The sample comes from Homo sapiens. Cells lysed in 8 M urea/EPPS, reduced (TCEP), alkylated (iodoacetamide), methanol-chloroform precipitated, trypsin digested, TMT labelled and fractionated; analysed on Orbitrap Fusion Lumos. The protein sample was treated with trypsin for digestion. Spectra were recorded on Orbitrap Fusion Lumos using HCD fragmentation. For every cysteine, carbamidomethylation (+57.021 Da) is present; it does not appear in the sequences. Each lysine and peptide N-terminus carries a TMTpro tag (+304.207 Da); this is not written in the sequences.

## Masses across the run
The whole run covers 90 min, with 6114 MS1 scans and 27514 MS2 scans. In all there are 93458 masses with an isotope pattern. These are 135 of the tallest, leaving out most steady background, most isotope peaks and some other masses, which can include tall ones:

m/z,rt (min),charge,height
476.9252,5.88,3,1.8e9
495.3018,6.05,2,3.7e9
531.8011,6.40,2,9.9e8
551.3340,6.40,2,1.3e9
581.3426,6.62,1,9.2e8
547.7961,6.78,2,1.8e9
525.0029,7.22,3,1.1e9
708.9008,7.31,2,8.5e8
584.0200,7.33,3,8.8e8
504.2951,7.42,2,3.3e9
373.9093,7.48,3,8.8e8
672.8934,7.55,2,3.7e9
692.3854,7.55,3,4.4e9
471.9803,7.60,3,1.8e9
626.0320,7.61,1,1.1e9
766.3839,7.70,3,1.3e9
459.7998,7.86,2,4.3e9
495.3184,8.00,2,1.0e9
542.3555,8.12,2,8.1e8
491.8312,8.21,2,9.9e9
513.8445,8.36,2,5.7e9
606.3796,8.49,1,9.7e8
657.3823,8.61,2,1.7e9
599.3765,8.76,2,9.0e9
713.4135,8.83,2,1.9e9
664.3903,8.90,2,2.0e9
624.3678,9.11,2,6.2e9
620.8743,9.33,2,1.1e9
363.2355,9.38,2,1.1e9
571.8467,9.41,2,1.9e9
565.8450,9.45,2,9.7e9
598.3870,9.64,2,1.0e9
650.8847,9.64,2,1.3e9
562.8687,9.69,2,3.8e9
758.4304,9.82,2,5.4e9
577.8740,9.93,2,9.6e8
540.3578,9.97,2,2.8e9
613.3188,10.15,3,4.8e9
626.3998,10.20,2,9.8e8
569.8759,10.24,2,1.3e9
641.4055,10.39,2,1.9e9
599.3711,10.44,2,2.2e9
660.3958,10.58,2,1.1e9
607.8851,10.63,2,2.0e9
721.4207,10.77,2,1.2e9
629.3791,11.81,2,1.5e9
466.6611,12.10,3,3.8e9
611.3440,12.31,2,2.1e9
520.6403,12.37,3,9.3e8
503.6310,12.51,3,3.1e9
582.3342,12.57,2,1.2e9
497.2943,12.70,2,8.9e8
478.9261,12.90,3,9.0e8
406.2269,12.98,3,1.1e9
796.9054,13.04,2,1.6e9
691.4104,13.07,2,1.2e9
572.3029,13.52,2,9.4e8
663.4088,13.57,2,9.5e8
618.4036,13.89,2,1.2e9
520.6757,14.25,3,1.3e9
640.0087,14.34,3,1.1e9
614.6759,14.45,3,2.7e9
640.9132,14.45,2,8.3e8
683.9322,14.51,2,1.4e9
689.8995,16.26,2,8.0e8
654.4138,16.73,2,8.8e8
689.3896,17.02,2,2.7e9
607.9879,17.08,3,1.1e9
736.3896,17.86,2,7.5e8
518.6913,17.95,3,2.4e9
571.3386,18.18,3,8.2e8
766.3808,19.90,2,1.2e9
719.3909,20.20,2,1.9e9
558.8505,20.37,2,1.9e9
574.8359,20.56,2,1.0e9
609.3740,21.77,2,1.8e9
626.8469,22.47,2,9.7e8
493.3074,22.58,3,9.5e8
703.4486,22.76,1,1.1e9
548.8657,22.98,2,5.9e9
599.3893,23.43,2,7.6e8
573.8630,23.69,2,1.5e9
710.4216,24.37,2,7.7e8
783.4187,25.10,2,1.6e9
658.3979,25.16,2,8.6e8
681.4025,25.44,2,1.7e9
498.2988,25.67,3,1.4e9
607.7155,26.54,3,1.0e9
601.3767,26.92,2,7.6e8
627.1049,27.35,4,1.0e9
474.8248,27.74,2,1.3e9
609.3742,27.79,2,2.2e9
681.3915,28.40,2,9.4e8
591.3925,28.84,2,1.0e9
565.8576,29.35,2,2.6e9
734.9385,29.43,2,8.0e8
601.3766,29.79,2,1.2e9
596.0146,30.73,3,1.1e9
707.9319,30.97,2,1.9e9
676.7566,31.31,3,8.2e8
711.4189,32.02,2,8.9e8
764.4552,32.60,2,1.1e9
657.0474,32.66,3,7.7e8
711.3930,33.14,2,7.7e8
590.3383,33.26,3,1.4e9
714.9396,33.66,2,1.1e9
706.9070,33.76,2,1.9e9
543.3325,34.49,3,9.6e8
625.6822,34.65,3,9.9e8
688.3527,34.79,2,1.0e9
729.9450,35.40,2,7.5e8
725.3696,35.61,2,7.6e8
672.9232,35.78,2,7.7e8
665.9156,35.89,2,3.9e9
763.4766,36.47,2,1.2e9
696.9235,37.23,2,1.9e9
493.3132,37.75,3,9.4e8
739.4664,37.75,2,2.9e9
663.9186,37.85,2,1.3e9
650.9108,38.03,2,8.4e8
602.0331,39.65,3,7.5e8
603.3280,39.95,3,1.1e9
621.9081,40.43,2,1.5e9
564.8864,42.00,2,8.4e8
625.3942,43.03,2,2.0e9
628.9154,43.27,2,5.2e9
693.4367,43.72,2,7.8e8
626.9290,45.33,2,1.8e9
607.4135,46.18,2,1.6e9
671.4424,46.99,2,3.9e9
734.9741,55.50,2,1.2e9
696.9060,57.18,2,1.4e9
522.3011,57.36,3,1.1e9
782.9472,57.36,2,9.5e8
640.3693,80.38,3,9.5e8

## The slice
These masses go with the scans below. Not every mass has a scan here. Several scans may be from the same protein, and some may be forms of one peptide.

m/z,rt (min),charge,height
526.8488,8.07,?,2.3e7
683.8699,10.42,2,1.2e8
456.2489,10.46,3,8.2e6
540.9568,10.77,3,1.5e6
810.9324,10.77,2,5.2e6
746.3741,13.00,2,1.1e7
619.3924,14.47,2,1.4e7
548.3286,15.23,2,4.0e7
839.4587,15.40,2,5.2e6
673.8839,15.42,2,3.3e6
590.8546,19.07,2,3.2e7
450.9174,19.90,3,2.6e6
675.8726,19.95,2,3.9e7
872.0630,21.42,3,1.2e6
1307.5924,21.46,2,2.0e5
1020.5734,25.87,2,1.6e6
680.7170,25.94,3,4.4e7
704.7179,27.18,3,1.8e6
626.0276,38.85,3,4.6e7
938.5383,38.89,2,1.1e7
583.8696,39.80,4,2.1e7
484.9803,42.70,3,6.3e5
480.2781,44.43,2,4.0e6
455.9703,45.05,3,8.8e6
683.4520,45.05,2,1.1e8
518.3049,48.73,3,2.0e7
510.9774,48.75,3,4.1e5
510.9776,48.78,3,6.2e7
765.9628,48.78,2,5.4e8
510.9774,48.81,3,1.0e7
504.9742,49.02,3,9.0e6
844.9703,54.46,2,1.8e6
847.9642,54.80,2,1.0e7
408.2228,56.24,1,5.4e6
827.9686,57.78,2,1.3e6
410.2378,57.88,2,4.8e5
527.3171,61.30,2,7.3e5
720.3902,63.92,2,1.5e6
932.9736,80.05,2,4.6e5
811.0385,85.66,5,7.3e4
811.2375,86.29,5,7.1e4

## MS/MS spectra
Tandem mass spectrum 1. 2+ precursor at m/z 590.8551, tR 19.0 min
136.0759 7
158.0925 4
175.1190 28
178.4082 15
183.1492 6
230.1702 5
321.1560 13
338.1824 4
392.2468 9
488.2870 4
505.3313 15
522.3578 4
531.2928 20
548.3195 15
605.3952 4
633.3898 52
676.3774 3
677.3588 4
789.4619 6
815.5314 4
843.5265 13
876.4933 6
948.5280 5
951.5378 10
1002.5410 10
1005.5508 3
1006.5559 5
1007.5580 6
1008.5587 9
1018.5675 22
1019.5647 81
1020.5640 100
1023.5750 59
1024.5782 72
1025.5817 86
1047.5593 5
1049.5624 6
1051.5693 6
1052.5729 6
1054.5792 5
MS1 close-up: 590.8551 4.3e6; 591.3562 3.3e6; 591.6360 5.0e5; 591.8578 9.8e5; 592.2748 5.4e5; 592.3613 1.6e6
Interpreted peaks: 175.12: y1+, 338.18: y2+, 548.32: y4+, 676.38: y5+, 789.46: y6+, 392.25: b1+, 505.33: b2+, 633.39: b3+, 843.53: b5+, 158.09: y1-NH3+, 321.16: y2-NH3+, 531.29: y4-NH3+, 605.40: a3+, 815.53: a5+, 136.08: immonium Y
Best hit: SLQPLYR
Confidence in the match: 99%

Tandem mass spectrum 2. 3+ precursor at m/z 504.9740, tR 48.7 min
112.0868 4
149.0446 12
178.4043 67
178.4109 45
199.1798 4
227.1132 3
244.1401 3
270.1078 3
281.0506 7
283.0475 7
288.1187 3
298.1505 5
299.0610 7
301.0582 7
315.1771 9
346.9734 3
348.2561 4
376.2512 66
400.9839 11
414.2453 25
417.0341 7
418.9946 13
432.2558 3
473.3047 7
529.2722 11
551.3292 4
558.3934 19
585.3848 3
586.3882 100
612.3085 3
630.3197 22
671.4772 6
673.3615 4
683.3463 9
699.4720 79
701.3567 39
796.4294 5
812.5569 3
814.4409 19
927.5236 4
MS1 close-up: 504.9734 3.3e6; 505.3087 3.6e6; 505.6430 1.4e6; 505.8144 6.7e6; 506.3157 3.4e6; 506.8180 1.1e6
Interpreted peaks: 244.14: y2+, 315.18: y3+, 414.25: y4+, 529.27: y5+, 630.32: y6+, 701.36: y7+, 814.44: y8+, 927.52: y9+, 376.25: b1+, 473.30: b2+, 586.39: b3+, 699.47: b4+, 812.56: b5+, 227.11: y2-NH3+, 298.15: y3-NH3+, 612.31: y6-H2O+, 683.35: y7-H2O+, 796.43: y8-H2O+, 348.26: a1+, 558.39: a3+, 671.48: a4+, 270.11: ATD-H2O internal, 288.12: ATD internal, 112.09: immonium R-NH3
Best hit: APILIATDVAS[Dehydrated]R
Confidence in the match: 90%

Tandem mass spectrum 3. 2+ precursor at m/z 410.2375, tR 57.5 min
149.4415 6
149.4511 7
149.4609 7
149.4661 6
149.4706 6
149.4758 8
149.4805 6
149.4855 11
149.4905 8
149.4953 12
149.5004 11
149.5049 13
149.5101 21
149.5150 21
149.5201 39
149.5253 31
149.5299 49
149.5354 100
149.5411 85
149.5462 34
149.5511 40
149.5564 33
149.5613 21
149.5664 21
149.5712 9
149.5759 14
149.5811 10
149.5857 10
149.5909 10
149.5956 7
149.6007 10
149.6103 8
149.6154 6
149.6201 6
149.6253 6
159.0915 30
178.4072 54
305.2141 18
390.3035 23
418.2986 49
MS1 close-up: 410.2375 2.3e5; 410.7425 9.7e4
Interpreted peaks: none made
Best hit: unknown

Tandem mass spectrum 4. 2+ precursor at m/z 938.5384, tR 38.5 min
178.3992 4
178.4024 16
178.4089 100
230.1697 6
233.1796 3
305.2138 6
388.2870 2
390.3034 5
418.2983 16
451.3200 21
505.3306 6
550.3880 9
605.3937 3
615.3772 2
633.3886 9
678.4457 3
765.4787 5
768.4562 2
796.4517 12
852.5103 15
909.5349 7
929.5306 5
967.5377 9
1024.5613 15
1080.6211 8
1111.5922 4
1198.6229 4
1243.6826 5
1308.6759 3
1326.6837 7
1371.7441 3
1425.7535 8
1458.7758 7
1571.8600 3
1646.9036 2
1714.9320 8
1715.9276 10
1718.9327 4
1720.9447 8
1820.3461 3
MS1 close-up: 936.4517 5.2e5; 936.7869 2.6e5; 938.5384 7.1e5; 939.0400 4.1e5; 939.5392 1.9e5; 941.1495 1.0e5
Interpreted peaks: 451.32: y1+, 550.39: y2+, 678.45: y3+, 765.48: y4+, 852.51: y5+, 967.54: y6+, 1080.62: y7+, 1243.68: y8+, 1371.74: y9+, 1458.78: y10+, 418.30: b1+, 505.33: b2+, 633.39: b3+, 796.45: b4+, 909.53: b5+, 1024.56: b6+, 1111.59: b7+, 1198.62: b8+, 1326.68: b9+, 1425.75: b10+, 615.38: b3-H2O+, 1308.68: b9-H2O+, 390.30: a1+, 605.39: a3+, 768.46: a4+, 929.53: prec-H2O++, 305.21: cleaved tag
Best hit: LSQYLDSSQVK
Confidence in the match: 99%

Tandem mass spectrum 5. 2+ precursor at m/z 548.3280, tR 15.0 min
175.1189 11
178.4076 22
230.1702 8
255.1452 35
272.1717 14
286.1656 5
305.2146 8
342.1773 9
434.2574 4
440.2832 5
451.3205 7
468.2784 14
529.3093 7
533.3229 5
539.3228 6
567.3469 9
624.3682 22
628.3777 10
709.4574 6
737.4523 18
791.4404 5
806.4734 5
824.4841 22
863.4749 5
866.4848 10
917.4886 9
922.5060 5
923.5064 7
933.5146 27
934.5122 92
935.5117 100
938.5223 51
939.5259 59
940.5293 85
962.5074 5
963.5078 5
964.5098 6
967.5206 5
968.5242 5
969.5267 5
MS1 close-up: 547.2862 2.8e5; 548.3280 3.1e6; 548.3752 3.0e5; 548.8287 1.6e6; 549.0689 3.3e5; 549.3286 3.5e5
Interpreted peaks: 175.12: y1+, 272.17: y2+, 529.31: y5+, 628.38: y6+, 468.28: b1+, 567.35: b2+, 624.37: b3+, 737.45: b4+, 824.48: b5+, 255.15: y2-NH3+, 342.18: y3-NH3+, 806.47: b5-H2O+, 440.28: a1+, 709.46: a4+, 539.32: prec-H2O++, 305.21: cleaved tag
Best hit: YVGLSPR
Confidence in the match: 99%

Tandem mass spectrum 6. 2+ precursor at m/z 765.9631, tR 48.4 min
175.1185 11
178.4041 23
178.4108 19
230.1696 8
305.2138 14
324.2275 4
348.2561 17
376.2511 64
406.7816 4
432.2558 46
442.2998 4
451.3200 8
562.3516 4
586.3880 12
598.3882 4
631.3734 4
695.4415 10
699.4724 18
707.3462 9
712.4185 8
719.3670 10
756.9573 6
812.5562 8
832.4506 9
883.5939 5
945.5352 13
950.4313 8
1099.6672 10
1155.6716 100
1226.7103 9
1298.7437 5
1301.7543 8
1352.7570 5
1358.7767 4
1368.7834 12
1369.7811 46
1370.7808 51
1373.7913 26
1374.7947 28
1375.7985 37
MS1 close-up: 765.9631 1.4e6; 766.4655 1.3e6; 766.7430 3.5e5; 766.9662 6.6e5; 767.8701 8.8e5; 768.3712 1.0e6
Compared with scan 2, this peptide measures about 18.01 Da heavier. Recurring here: scan 2's b1+, b3+, b4+ and b5+. Shifted by that mass: that scan's y4+ to 432.26, y7+ to 719.37, y8+ to 832.45, y9+ to 945.54.
Interpreted peaks: 175.12: y1+, 432.26: y4+, 719.37: y7+, 832.45: y8+, 945.54: y9+, 1155.67: y11+, 376.25: b1+, 586.39: b3+, 699.47: b4+, 812.56: b5+, 883.59: b6+, 1099.67: b8+, 348.26: a1+, 756.96: prec-H2O++, 324.23: PIL internal, 305.21: cleaved tag
Best hit: APILIATDVASR
Confidence in the match: 99%

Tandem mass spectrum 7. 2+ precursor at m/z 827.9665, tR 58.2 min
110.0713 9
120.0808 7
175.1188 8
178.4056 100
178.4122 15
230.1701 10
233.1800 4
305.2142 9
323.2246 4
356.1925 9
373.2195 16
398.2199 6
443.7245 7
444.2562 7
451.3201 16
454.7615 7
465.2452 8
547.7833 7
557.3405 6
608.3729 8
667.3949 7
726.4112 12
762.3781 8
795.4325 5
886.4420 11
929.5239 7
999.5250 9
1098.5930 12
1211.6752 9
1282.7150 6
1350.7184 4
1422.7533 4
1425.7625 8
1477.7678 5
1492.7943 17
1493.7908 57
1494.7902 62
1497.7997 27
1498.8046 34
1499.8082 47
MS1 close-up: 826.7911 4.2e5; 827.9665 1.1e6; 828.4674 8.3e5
Interpreted peaks: 175.12: y1+, 373.22: y3+, 444.26: y4+, 557.34: y5+, 929.52: y8+, 726.41: b5+, 886.44: b6+, 999.53: b7+, 1098.59: b8+, 1211.68: b9+, 1282.72: b10+, 356.19: y3-NH3+, 305.21: cleaved tag
Best hit: GD[Dehydrated]GPICLVLAPTR
Confidence in the match: 85%

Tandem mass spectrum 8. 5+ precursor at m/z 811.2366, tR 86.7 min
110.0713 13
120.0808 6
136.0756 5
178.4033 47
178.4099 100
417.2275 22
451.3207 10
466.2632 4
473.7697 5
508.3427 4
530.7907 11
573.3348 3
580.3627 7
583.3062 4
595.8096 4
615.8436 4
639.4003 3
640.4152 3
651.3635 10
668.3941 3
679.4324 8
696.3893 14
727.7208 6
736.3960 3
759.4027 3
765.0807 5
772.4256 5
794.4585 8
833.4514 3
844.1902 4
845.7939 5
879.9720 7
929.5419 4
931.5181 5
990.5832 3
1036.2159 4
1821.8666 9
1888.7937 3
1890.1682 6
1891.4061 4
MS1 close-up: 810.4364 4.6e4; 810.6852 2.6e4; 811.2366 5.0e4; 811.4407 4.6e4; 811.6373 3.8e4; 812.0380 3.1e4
Interpreted peaks: 451.32: y1+, 580.36: y2+, 679.43: y3+, 794.46: y4+, 931.52: y5+, 466.26: y5++, 595.81: y7++, 759.40: y10++, 879.97: y12++, 583.31: b2+, 696.39: b3+, 833.45: b4+, 417.23: b4++, 473.77: b5++, 530.79: b6++, 615.84: b8++, 651.36: b9++, 772.43: b11++, 765.08: b18+++, 668.39: a3+, 110.07: immonium H, 136.08: immonium Y
Best hit: DYIHINIGALELSANHNILQIVDVCHDVEK isolated at M+1
Confidence in the match: 60%
Alternative assignments: DYIHINIGALELSAN[Deamidated]HNILQIVDVCHDVEK (prob. 20%); DYIHINIGALELSANHN[Deamidated]ILQIVDVCHDVEK (prob. 20%)
The extra dalton could be deamidation or an isotope peak.

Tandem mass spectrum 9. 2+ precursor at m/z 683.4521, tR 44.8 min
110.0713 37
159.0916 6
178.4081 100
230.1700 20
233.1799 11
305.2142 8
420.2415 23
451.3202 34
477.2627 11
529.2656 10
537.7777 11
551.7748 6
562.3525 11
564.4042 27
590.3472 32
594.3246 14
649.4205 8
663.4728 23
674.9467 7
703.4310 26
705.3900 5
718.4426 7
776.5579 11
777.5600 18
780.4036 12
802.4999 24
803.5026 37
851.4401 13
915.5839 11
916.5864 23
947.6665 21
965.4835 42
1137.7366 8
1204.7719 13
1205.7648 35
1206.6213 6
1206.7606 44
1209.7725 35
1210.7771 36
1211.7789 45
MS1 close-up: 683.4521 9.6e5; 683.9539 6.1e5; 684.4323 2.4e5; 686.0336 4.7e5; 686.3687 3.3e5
Interpreted peaks: 451.32: y1+, 564.40: y2+, 663.47: y3+, 776.56: y4+, 420.24: b1+, 477.26: b2+, 590.35: b3+, 703.43: b4+, 802.50: b5+, 915.58: b6+, 562.35: a3+, 305.21: cleaved tag
Best hit: DGIIVLK
Confidence in the match: 99%

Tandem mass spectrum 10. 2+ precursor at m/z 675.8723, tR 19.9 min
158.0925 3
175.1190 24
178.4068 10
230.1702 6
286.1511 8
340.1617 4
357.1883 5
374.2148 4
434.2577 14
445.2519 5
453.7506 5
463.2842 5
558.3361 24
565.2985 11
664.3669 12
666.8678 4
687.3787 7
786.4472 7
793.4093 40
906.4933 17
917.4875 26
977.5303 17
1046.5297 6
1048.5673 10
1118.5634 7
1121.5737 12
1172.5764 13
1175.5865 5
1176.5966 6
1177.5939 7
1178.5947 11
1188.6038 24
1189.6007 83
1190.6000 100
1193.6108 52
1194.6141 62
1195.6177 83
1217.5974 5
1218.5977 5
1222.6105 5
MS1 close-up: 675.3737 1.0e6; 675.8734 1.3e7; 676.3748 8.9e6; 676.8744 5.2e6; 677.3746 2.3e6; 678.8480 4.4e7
Interpreted peaks: 175.12: y1+, 374.21: y3+, 445.25: y4+, 558.34: y5+, 687.38: y6+, 786.45: y7+, 917.49: y8+, 434.26: b1+, 565.30: b2+, 664.37: b3+, 793.41: b4+, 906.49: b5+, 977.53: b6+, 1048.57: b7+, 158.09: y1-NH3+, 286.15: y2-NH3+, 357.19: y3-NH3+, 666.87: prec-H2O++
Best hit: EMVELAAQR
Confidence in the match: 99%

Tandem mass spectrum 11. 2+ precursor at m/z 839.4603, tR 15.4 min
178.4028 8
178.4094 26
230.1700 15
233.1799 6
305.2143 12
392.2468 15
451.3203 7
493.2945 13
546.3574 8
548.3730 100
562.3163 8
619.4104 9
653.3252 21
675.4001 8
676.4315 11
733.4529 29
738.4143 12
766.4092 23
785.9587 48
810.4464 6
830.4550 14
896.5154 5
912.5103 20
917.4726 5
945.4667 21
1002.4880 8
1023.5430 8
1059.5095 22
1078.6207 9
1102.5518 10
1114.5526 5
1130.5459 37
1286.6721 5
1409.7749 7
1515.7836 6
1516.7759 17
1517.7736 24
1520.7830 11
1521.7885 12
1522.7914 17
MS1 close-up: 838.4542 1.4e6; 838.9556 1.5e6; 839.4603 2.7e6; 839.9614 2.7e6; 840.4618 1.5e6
Interpreted peaks: none made
Best hit: no confident match

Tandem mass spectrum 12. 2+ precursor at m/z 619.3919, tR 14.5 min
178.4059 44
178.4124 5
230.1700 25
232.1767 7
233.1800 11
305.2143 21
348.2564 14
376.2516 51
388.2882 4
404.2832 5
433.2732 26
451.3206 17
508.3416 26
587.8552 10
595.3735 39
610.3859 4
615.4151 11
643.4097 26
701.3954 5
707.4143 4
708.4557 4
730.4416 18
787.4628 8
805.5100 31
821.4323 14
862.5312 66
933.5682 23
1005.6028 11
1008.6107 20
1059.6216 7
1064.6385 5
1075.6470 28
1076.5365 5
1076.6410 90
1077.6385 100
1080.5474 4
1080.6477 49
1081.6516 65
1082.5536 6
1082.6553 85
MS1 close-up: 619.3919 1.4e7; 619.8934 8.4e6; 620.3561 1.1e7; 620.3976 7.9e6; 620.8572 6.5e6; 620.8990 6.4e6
Interpreted peaks: 451.32: y1+, 508.34: y2+, 595.37: y3+, 708.46: y4+, 805.51: y5+, 862.53: y6+, 376.25: b1+, 433.27: b2+, 643.41: b4+, 730.44: b5+, 787.46: b6+, 348.26: a1+, 615.42: a4+, 610.39: prec-H2O++, 305.21: cleaved tag
Best hit: AGPLSGK
Confidence in the match: 99%

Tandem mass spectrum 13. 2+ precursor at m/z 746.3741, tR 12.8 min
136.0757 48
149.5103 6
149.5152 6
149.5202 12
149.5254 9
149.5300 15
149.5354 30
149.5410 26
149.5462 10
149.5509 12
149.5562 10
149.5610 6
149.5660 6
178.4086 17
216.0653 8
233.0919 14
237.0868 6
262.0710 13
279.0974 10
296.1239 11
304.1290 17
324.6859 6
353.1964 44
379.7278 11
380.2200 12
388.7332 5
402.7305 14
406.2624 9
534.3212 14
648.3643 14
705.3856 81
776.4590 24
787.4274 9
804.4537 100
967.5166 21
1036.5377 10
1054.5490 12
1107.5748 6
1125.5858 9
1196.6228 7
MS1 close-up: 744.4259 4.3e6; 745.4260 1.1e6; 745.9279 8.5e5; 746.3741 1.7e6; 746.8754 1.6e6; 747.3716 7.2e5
Interpreted peaks: 296.12: y2+, 406.26: b1+, 534.32: b2+, 648.36: b3+, 705.39: b4+, 804.45: b5+, 967.52: b6+, 1054.55: b7+, 1125.59: b8+, 1196.62: b9+, 279.10: y2-NH3+, 787.43: b5-NH3+, 1036.54: b7-H2O+, 1107.57: b8-H2O+, 776.46: a5+, 136.08: immonium Y
Best hit: TQNGVYSAANY
Confidence in the match: 99%

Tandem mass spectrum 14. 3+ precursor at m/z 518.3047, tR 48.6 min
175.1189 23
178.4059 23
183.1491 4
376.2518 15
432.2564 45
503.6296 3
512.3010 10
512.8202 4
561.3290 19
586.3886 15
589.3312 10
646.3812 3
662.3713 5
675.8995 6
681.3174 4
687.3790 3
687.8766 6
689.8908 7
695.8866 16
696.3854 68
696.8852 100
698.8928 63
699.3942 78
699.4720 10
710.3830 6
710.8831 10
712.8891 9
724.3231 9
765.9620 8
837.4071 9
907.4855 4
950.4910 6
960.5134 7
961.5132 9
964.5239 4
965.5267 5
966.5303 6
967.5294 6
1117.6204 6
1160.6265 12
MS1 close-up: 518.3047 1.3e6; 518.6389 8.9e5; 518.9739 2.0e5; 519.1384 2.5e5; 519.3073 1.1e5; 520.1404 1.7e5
Interpreted peaks: 175.12: y1+, 432.26: y4+, 589.33: y11++, 376.25: b1+, 586.39: b3+, 699.47: b4+, 724.32: y7-NH3+, 837.41: y8-NH3+, 950.49: y9-NH3+, 1160.63: y11-NH3+, 512.30: prec-H2O+++
Best hit: APILIATDVASR plus a sodium ion in place of a proton (+21.982 Da), site not determined
Confidence in the match: 40%

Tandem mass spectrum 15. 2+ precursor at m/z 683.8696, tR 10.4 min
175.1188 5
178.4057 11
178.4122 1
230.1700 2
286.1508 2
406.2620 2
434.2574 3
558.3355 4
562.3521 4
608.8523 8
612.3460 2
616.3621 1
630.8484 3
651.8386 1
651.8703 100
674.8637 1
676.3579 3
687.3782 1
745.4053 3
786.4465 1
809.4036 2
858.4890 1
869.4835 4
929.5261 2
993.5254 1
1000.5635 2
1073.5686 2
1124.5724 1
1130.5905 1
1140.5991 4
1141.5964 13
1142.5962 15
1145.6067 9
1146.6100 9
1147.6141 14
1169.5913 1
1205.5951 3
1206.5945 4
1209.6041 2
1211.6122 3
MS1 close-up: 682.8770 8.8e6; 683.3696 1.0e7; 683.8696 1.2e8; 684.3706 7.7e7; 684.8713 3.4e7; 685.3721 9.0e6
Compared with scan 10, this peptide measures about 15.99 Da heavier. The peaks in common include scan 10's b1+, y1+, y5+, y6+ and y7+. Shifted by that mass: scan 10's b4+ to 809.40, b6+ to 993.53.
Interpreted peaks: 175.12: y1+, 558.34: y5+, 687.38: y6+, 786.45: y7+, 434.26: b1+, 809.40: b4+, 993.53: b6+, 286.15: y2-NH3+, 869.48: y8-CH4SO+, 616.36: b3-CH4SO+, 745.41: b4-CH4SO+, 858.49: b5-CH4SO+, 929.53: b6-CH4SO+, 1000.56: b7-CH4SO+, 406.26: a1+, 651.87: prec-CH4SO++, 674.86: prec-H2O++
Best hit: EM[Oxidation]VELAAQR
Confidence in the match: 90%

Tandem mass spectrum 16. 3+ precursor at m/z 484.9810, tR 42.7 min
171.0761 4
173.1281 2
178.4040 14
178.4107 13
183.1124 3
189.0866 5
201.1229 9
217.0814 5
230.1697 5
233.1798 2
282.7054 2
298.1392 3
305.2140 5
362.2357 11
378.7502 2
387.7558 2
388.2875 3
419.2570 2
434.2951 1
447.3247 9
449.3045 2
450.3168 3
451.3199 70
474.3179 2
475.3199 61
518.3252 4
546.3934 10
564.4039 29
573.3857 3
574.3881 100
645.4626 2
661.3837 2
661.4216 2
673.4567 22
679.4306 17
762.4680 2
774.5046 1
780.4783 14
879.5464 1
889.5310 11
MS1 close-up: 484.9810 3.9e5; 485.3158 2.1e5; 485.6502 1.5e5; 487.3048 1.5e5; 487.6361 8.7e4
Interpreted peaks: 451.32: y1+, 564.40: y2+, 282.71: y2++, 679.43: y3+, 780.48: y4+, 879.55: y5+, 362.24: b1+, 475.32: b2+, 574.39: b3+, 673.46: b4+, 774.50: b5+, 889.53: b6+, 434.30: y1-NH3+, 661.42: y3-H2O+, 762.47: y4-H2O+, 447.32: a2+, 546.39: a3+, 645.46: a4+, 173.13: VT-CO internal, 183.11: VT-H2O internal, 189.09: TD-CO internal, 201.12: VT internal, 217.08: TD internal, 305.21: cleaved tag
Best hit: GLVVTDLK
Confidence in the match: 99%

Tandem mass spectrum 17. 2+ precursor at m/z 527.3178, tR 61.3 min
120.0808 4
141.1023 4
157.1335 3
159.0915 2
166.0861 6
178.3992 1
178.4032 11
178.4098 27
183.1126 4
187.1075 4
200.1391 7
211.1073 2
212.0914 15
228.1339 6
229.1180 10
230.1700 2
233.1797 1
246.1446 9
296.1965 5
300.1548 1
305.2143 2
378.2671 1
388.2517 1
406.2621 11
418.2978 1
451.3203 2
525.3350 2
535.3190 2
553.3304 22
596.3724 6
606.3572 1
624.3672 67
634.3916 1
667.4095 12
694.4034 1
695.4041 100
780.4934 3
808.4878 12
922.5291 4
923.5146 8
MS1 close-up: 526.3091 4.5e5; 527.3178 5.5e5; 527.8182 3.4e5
Interpreted peaks: 246.14: y2+, 406.26: b1+, 553.33: b2+, 624.37: b3+, 695.40: b4+, 808.49: b5+, 922.53: b6+, 228.13: y2-H2O+, 229.12: y2-NH3+, 535.32: b2-H2O+, 606.36: b3-H2O+, 378.27: a1+, 525.34: a2+, 596.37: a3+, 667.41: a4+, 780.49: a5+, 120.08: immonium F, 305.21: cleaved tag
Best hit: TFAALNI
Confidence in the match: 99%

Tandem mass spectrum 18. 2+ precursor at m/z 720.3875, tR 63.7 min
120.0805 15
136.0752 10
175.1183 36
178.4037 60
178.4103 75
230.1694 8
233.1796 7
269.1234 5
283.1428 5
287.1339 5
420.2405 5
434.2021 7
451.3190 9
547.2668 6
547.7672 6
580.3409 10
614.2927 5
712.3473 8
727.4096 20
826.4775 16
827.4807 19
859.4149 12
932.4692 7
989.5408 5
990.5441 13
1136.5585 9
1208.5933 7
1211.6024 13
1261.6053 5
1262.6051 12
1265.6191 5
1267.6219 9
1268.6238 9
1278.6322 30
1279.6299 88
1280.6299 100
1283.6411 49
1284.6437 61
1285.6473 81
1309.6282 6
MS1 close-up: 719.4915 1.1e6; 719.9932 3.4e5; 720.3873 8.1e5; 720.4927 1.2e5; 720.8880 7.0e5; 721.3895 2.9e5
Interpreted peaks: 175.12: y1+, 614.29: y4+, 580.34: b3+, 727.41: b4+, 826.48: b5+, 989.54: b6+, 287.13: y2-NH3+, 434.20: y3-NH3+, 120.08: immonium F, 136.08: immonium Y
Best hit: GFAFVYFER
Confidence in the match: 99%

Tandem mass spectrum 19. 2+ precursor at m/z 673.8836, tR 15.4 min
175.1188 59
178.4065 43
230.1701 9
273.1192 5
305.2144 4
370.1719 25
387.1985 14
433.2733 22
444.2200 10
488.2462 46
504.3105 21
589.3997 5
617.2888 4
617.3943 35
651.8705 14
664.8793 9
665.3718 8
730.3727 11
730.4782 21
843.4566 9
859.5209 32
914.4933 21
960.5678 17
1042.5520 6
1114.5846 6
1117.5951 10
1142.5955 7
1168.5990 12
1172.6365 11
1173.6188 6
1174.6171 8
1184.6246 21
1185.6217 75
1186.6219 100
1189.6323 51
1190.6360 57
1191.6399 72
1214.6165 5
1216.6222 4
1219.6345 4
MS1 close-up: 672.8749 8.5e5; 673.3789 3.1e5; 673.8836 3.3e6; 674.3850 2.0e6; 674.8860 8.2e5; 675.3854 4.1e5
Interpreted peaks: 175.12: y1+, 387.20: y3+, 488.25: y4+, 617.29: y5+, 730.37: y6+, 843.46: y7+, 914.49: y8+, 433.27: b1+, 504.31: b2+, 617.39: b3+, 730.48: b4+, 859.52: b5+, 960.57: b6+, 273.12: y2-NH3+, 370.17: y3-NH3+, 589.40: a3+, 664.88: prec-H2O++, 665.37: prec-NH3++, 305.21: cleaved tag
Best hit: QAILETPDR
Confidence in the match: 99%

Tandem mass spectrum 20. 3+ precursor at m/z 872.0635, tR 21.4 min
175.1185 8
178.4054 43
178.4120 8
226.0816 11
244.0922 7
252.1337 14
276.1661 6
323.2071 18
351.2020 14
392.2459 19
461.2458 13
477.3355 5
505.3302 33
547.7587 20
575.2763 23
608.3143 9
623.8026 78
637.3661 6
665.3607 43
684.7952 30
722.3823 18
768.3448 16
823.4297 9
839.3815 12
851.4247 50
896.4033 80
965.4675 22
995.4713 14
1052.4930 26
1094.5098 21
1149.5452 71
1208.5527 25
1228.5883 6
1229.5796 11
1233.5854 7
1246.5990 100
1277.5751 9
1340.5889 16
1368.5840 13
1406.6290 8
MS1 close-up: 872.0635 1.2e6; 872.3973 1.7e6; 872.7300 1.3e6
Interpreted peaks: 175.12: y1+, 276.17: y2+, 461.25: y4+, 608.31: y5+, 768.34: y6+, 839.38: y7+, 896.40: y8+, 995.47: y9+, 1052.49: y10+, 1149.55: y11+, 575.28: y11++, 1246.60: y12+, 623.80: y12++, 1406.63: y13+, 392.25: b1+, 505.33: b2+, 665.36: b3+, 722.38: b4+, 851.42: b5+, 965.47: b6+, 1094.51: b7+, 1208.55: b8+, 1368.58: b9+, 1228.59: y12-H2O+, 1229.58: y12-NH3+, 477.34: a2+, 637.37: a3+, 823.43: a5+, 1340.59: a9+, 226.08: EN-H2O internal, 244.09: EN internal, 252.13: PPG internal, 351.20: PPGV internal
Best hit: SICGENENCPPGVGACFGQTR
Confidence in the match: 99%

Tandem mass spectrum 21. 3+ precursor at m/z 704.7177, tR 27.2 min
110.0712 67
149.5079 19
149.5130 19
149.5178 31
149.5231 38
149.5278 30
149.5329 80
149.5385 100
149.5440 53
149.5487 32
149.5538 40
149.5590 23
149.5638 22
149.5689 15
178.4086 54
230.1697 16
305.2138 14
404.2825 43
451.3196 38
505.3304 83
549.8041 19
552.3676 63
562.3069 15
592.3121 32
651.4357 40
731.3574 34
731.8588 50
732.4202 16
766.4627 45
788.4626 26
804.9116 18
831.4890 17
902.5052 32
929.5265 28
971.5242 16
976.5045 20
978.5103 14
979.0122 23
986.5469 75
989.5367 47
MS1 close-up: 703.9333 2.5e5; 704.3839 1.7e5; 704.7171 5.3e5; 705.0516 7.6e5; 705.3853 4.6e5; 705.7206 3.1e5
Interpreted peaks: 451.32: y1+, 552.37: y2+, 651.44: y3+, 766.46: y4+, 929.53: y5+, 986.55: y6+, 562.31: y7++, 404.28: b1+, 505.33: b2+, 788.46: b4+, 902.51: b5+, 989.54: b6+, 592.31: b8++, 731.36: b10++, 971.52: b6-H2O+, 110.07: immonium H, 305.21: cleaved tag, 731.86: b10++ M+1
Best hit: VTPWNSHGYDVTK
Confidence in the match: 99%

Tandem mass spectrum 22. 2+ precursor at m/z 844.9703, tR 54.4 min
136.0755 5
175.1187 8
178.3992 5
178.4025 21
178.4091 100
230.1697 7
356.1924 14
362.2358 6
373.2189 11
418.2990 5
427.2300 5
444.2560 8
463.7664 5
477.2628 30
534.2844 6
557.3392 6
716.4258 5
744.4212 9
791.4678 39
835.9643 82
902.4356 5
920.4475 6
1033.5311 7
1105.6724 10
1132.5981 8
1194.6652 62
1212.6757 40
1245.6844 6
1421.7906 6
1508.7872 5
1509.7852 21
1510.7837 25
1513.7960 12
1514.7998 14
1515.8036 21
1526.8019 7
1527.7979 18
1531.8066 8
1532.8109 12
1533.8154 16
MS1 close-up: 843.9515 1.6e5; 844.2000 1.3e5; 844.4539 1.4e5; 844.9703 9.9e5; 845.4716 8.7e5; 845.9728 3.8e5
Compared with scan 7, this peptide measures about 34.01 Da heavier. Recurring here: scan 7's y1+, y3+, y4+ and y5+. Shifted by that mass: that scan's b6+ to 920.45, b7+ to 1033.53, b8+ to 1132.60, b9+ to 1245.68.
Interpreted peaks: 175.12: y1+, 373.22: y3+, 444.26: y4+, 557.34: y5+, 1212.68: y11+, 362.24: b1+, 477.26: b2+, 534.28: b3+, 920.45: b6+, 1033.53: b7+, 1132.60: b8+, 1245.68: b9+, 356.19: y3-NH3+, 427.23: y4-NH3+, 1194.67: y11-H2O+, 902.44: b6-H2O+, 835.96: prec-H2O++
Best hit: GDGP[Oxidation]ICLVLAPTR
Confidence in the match: 70%

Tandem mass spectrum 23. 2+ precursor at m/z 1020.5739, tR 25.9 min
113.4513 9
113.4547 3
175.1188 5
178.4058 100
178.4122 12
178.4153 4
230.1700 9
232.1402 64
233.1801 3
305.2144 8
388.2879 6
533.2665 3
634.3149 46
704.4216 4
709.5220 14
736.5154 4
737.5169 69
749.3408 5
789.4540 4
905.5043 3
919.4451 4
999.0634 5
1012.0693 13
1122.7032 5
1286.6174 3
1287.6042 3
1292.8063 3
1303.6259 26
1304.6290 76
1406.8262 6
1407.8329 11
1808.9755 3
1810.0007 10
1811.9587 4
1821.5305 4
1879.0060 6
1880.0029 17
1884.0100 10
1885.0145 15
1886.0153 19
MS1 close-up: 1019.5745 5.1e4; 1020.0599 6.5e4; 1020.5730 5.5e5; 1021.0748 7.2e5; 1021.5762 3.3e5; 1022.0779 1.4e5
Interpreted peaks: 175.12: y1+, 232.14: y2+, 533.27: y5+, 634.31: y6+, 749.34: y7+, 919.45: y9+, 1303.63: y12+, 737.52: b1+, 1406.83: b7+, 709.52: a1+, 305.21: cleaved tag
Best hit: KPWTAVDTSVDGR
Confidence in the match: 99%

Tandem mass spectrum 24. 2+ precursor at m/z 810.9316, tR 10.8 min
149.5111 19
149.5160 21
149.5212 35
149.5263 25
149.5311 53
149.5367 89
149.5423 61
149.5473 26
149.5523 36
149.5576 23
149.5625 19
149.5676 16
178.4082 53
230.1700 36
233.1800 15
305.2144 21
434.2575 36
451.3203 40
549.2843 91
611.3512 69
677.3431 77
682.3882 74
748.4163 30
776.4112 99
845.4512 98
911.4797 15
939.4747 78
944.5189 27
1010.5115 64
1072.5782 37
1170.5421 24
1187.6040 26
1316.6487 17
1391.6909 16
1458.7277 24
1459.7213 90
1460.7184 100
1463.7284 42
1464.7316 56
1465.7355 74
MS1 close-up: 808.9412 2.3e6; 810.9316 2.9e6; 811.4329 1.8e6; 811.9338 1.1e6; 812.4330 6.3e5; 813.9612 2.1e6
Interpreted peaks: 451.32: y1+, 611.35: y2+, 682.39: y3+, 845.45: y4+, 944.52: y5+, 1072.58: y6+, 1187.60: y7+, 434.26: b1+, 549.28: b2+, 677.34: b3+, 776.41: b4+, 939.47: b5+, 1010.51: b6+, 1170.54: b7+, 748.42: a4+, 911.48: a5+, 305.21: cleaved tag
Best hit: EDQVYACK
Confidence in the match: 99%

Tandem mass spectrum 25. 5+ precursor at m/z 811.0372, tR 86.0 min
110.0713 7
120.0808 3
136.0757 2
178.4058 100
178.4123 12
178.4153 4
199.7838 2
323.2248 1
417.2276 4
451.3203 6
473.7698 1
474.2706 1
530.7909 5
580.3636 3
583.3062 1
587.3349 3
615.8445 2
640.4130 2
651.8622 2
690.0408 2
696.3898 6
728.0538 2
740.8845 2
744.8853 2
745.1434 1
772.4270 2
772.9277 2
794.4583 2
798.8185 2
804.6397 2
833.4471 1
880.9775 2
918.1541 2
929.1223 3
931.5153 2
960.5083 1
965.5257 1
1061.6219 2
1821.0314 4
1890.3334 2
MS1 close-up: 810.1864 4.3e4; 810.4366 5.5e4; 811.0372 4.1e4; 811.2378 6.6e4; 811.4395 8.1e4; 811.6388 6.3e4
Interpreted peaks: 451.32: y1+, 580.36: y2+, 794.46: y4+, 931.52: y5+, 583.31: b2+, 696.39: b3+, 833.45: b4+, 417.23: b4++, 473.77: b5++, 530.79: b6++, 587.33: b7++, 615.84: b8++, 772.43: b11++, 110.07: immonium H, 136.08: immonium Y, 474.27: b5++ M+1, 772.93: b11++ M+1
Best hit: DYIHINIGALELSANHNILQIVDVCHDVEK
Confidence in the match: 90%

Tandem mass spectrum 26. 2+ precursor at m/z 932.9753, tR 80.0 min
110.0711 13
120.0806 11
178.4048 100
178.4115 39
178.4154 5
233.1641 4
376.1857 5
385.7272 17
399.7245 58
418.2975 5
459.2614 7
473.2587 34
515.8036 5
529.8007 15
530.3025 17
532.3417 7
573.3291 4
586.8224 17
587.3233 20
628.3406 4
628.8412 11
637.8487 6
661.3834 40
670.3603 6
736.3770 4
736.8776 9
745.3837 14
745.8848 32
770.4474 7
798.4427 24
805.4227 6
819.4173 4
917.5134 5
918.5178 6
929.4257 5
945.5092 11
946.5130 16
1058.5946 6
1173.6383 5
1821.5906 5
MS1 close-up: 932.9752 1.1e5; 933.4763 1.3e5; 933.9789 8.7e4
Interpreted peaks: none made
Best hit: unassigned

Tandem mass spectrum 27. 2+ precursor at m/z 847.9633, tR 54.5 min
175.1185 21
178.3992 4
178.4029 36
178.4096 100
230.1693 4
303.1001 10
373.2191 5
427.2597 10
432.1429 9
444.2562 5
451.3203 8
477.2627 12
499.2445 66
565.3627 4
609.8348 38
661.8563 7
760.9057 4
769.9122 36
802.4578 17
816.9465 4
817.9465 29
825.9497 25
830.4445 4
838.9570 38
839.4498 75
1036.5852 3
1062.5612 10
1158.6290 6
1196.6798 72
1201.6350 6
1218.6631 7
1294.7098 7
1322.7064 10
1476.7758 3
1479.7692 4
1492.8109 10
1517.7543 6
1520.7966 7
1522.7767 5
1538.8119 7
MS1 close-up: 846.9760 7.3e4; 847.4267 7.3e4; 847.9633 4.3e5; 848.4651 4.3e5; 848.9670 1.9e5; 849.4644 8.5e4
Interpreted peaks: 175.12: y1+, 373.22: y3+, 444.26: y4+, 1196.68: y11+, 499.24: b2+, 1322.71: b10+, 1520.80: b12+, 1294.71: a10+, 1492.81: a12+, 838.96: prec-H2O++, 839.45: prec-NH3++
Best hit: GDGPICLVLAPTR and a sodium ion in place of a proton (+21.982 Da), position not fixed by the fragments
Confidence in the match: 30%

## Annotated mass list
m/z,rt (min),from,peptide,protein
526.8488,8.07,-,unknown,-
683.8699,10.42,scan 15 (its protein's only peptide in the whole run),EM[Oxidation]VELAAQR,CPSF3 (rests on one peptide)
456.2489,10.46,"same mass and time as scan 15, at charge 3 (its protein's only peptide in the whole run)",EM[Oxidation]VELAAQR,CPSF3 (rests on one peptide)
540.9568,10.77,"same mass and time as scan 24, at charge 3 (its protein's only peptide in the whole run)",EDQVYACK,RASSF3 (rests on one peptide)
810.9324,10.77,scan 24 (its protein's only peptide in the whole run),EDQVYACK,RASSF3 (rests on one peptide)
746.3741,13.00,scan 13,TQNGVYSAANY,DDX5
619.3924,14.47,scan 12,AGPLSGK,DDX5
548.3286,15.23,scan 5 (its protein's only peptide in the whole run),YVGLSPR,NFIB (or a close relative) (rests on one peptide)
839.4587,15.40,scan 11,unknown,-
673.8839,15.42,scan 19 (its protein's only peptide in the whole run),QAILETPDR,FOXP4 (rests on one peptide)
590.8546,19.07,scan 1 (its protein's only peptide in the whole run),SLQPLYR,DNASE2 (rests on one peptide)
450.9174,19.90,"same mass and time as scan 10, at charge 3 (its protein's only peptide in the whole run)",EMVELAAQR,CPSF3 (rests on one peptide)
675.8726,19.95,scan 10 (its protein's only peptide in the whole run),EMVELAAQR,CPSF3 (rests on one peptide)
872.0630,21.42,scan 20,SICGENENCPPGVGACFGQTR,IGF2R
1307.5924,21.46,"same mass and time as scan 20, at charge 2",SICGENENCPPGVGACFGQTR,IGF2R
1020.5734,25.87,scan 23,KPWTAVDTSVDGR,IGF2R
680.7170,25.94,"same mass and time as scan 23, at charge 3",KPWTAVDTSVDGR,IGF2R
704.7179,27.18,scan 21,VTPWNSHGYDVTK,CHID1
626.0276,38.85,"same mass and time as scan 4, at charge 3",LSQYLDSSQVK,GCN1
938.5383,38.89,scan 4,LSQYLDSSQVK,GCN1
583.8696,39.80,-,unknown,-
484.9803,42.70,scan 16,GLVVTDLK,CHID1
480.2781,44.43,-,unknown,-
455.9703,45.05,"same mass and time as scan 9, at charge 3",DGIIVLK,IGF2R
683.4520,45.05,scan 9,DGIIVLK,IGF2R
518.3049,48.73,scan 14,"APILIATDVASR plus a sodium ion in place of a proton (+21.982 Da), site not determined (only a guess)","DDX5 (or a close relative), if the peptide is right"
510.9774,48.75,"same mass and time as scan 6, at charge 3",APILIATDVASR,DDX5 (or a close relative)
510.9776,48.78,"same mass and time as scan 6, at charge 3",APILIATDVASR,DDX5 (or a close relative)
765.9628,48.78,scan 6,APILIATDVASR,DDX5 (or a close relative)
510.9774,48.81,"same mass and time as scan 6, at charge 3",APILIATDVASR,DDX5 (or a close relative)
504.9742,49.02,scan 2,APILIATDVAS[Dehydrated]R,DDX5 (or a close relative)
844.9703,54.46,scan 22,GDGP[Oxidation]ICLVLAPTR (uncertain),"DDX5 (or a close relative), if the peptide is right"
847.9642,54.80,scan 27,"GDGPICLVLAPTR plus a sodium ion in place of a proton (+21.982 Da), site not determined (only a guess)","DDX5 (or a close relative), if the peptide is right"
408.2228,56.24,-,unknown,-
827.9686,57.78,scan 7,GD[Dehydrated]GPICLVLAPTR,DDX5 (or a close relative)
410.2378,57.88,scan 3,unknown,-
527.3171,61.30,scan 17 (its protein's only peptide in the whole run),TFAALNI,OTUD3 (rests on one peptide)
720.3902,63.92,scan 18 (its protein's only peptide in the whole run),GFAFVYFER,TRA2A (rests on one peptide)
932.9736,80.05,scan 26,unknown,-
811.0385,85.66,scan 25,DYIHINIGALELSANHNILQIVDVCHDVEK,DDX5
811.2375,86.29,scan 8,DYIHINIGALELSANHNILQIVDVCHDVEK isolated at M+1 (uncertain),DDX5

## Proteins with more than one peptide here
- Scans 2, 6, 7, 8, 12, 13 and 25: 5 peptides of Probable ATP-dependent RNA helicase DDX5 (DDX5, P17844). These scans cover residues 26-32, 165-177, 296-325, 392-403 and 530-540 of its 614 residues. 2 of the peptides could also come from a close relative. Scans 14, 22 and 27 may belong here too.
- Scans 9, 20 and 23: 3 peptides of Cation-independent mannose-6-phosphate receptor (IGF2R, P11717). These scans cover residues 1104-1116, 1448-1454 and 1551-1571 of its 2491 residues.
- Scans 16 and 21: 2 peptides of Chitinase domain-containing protein 1 (CHID1, Q9BWS9). These scans cover residues 49-56 and 85-97 of its 393 residues.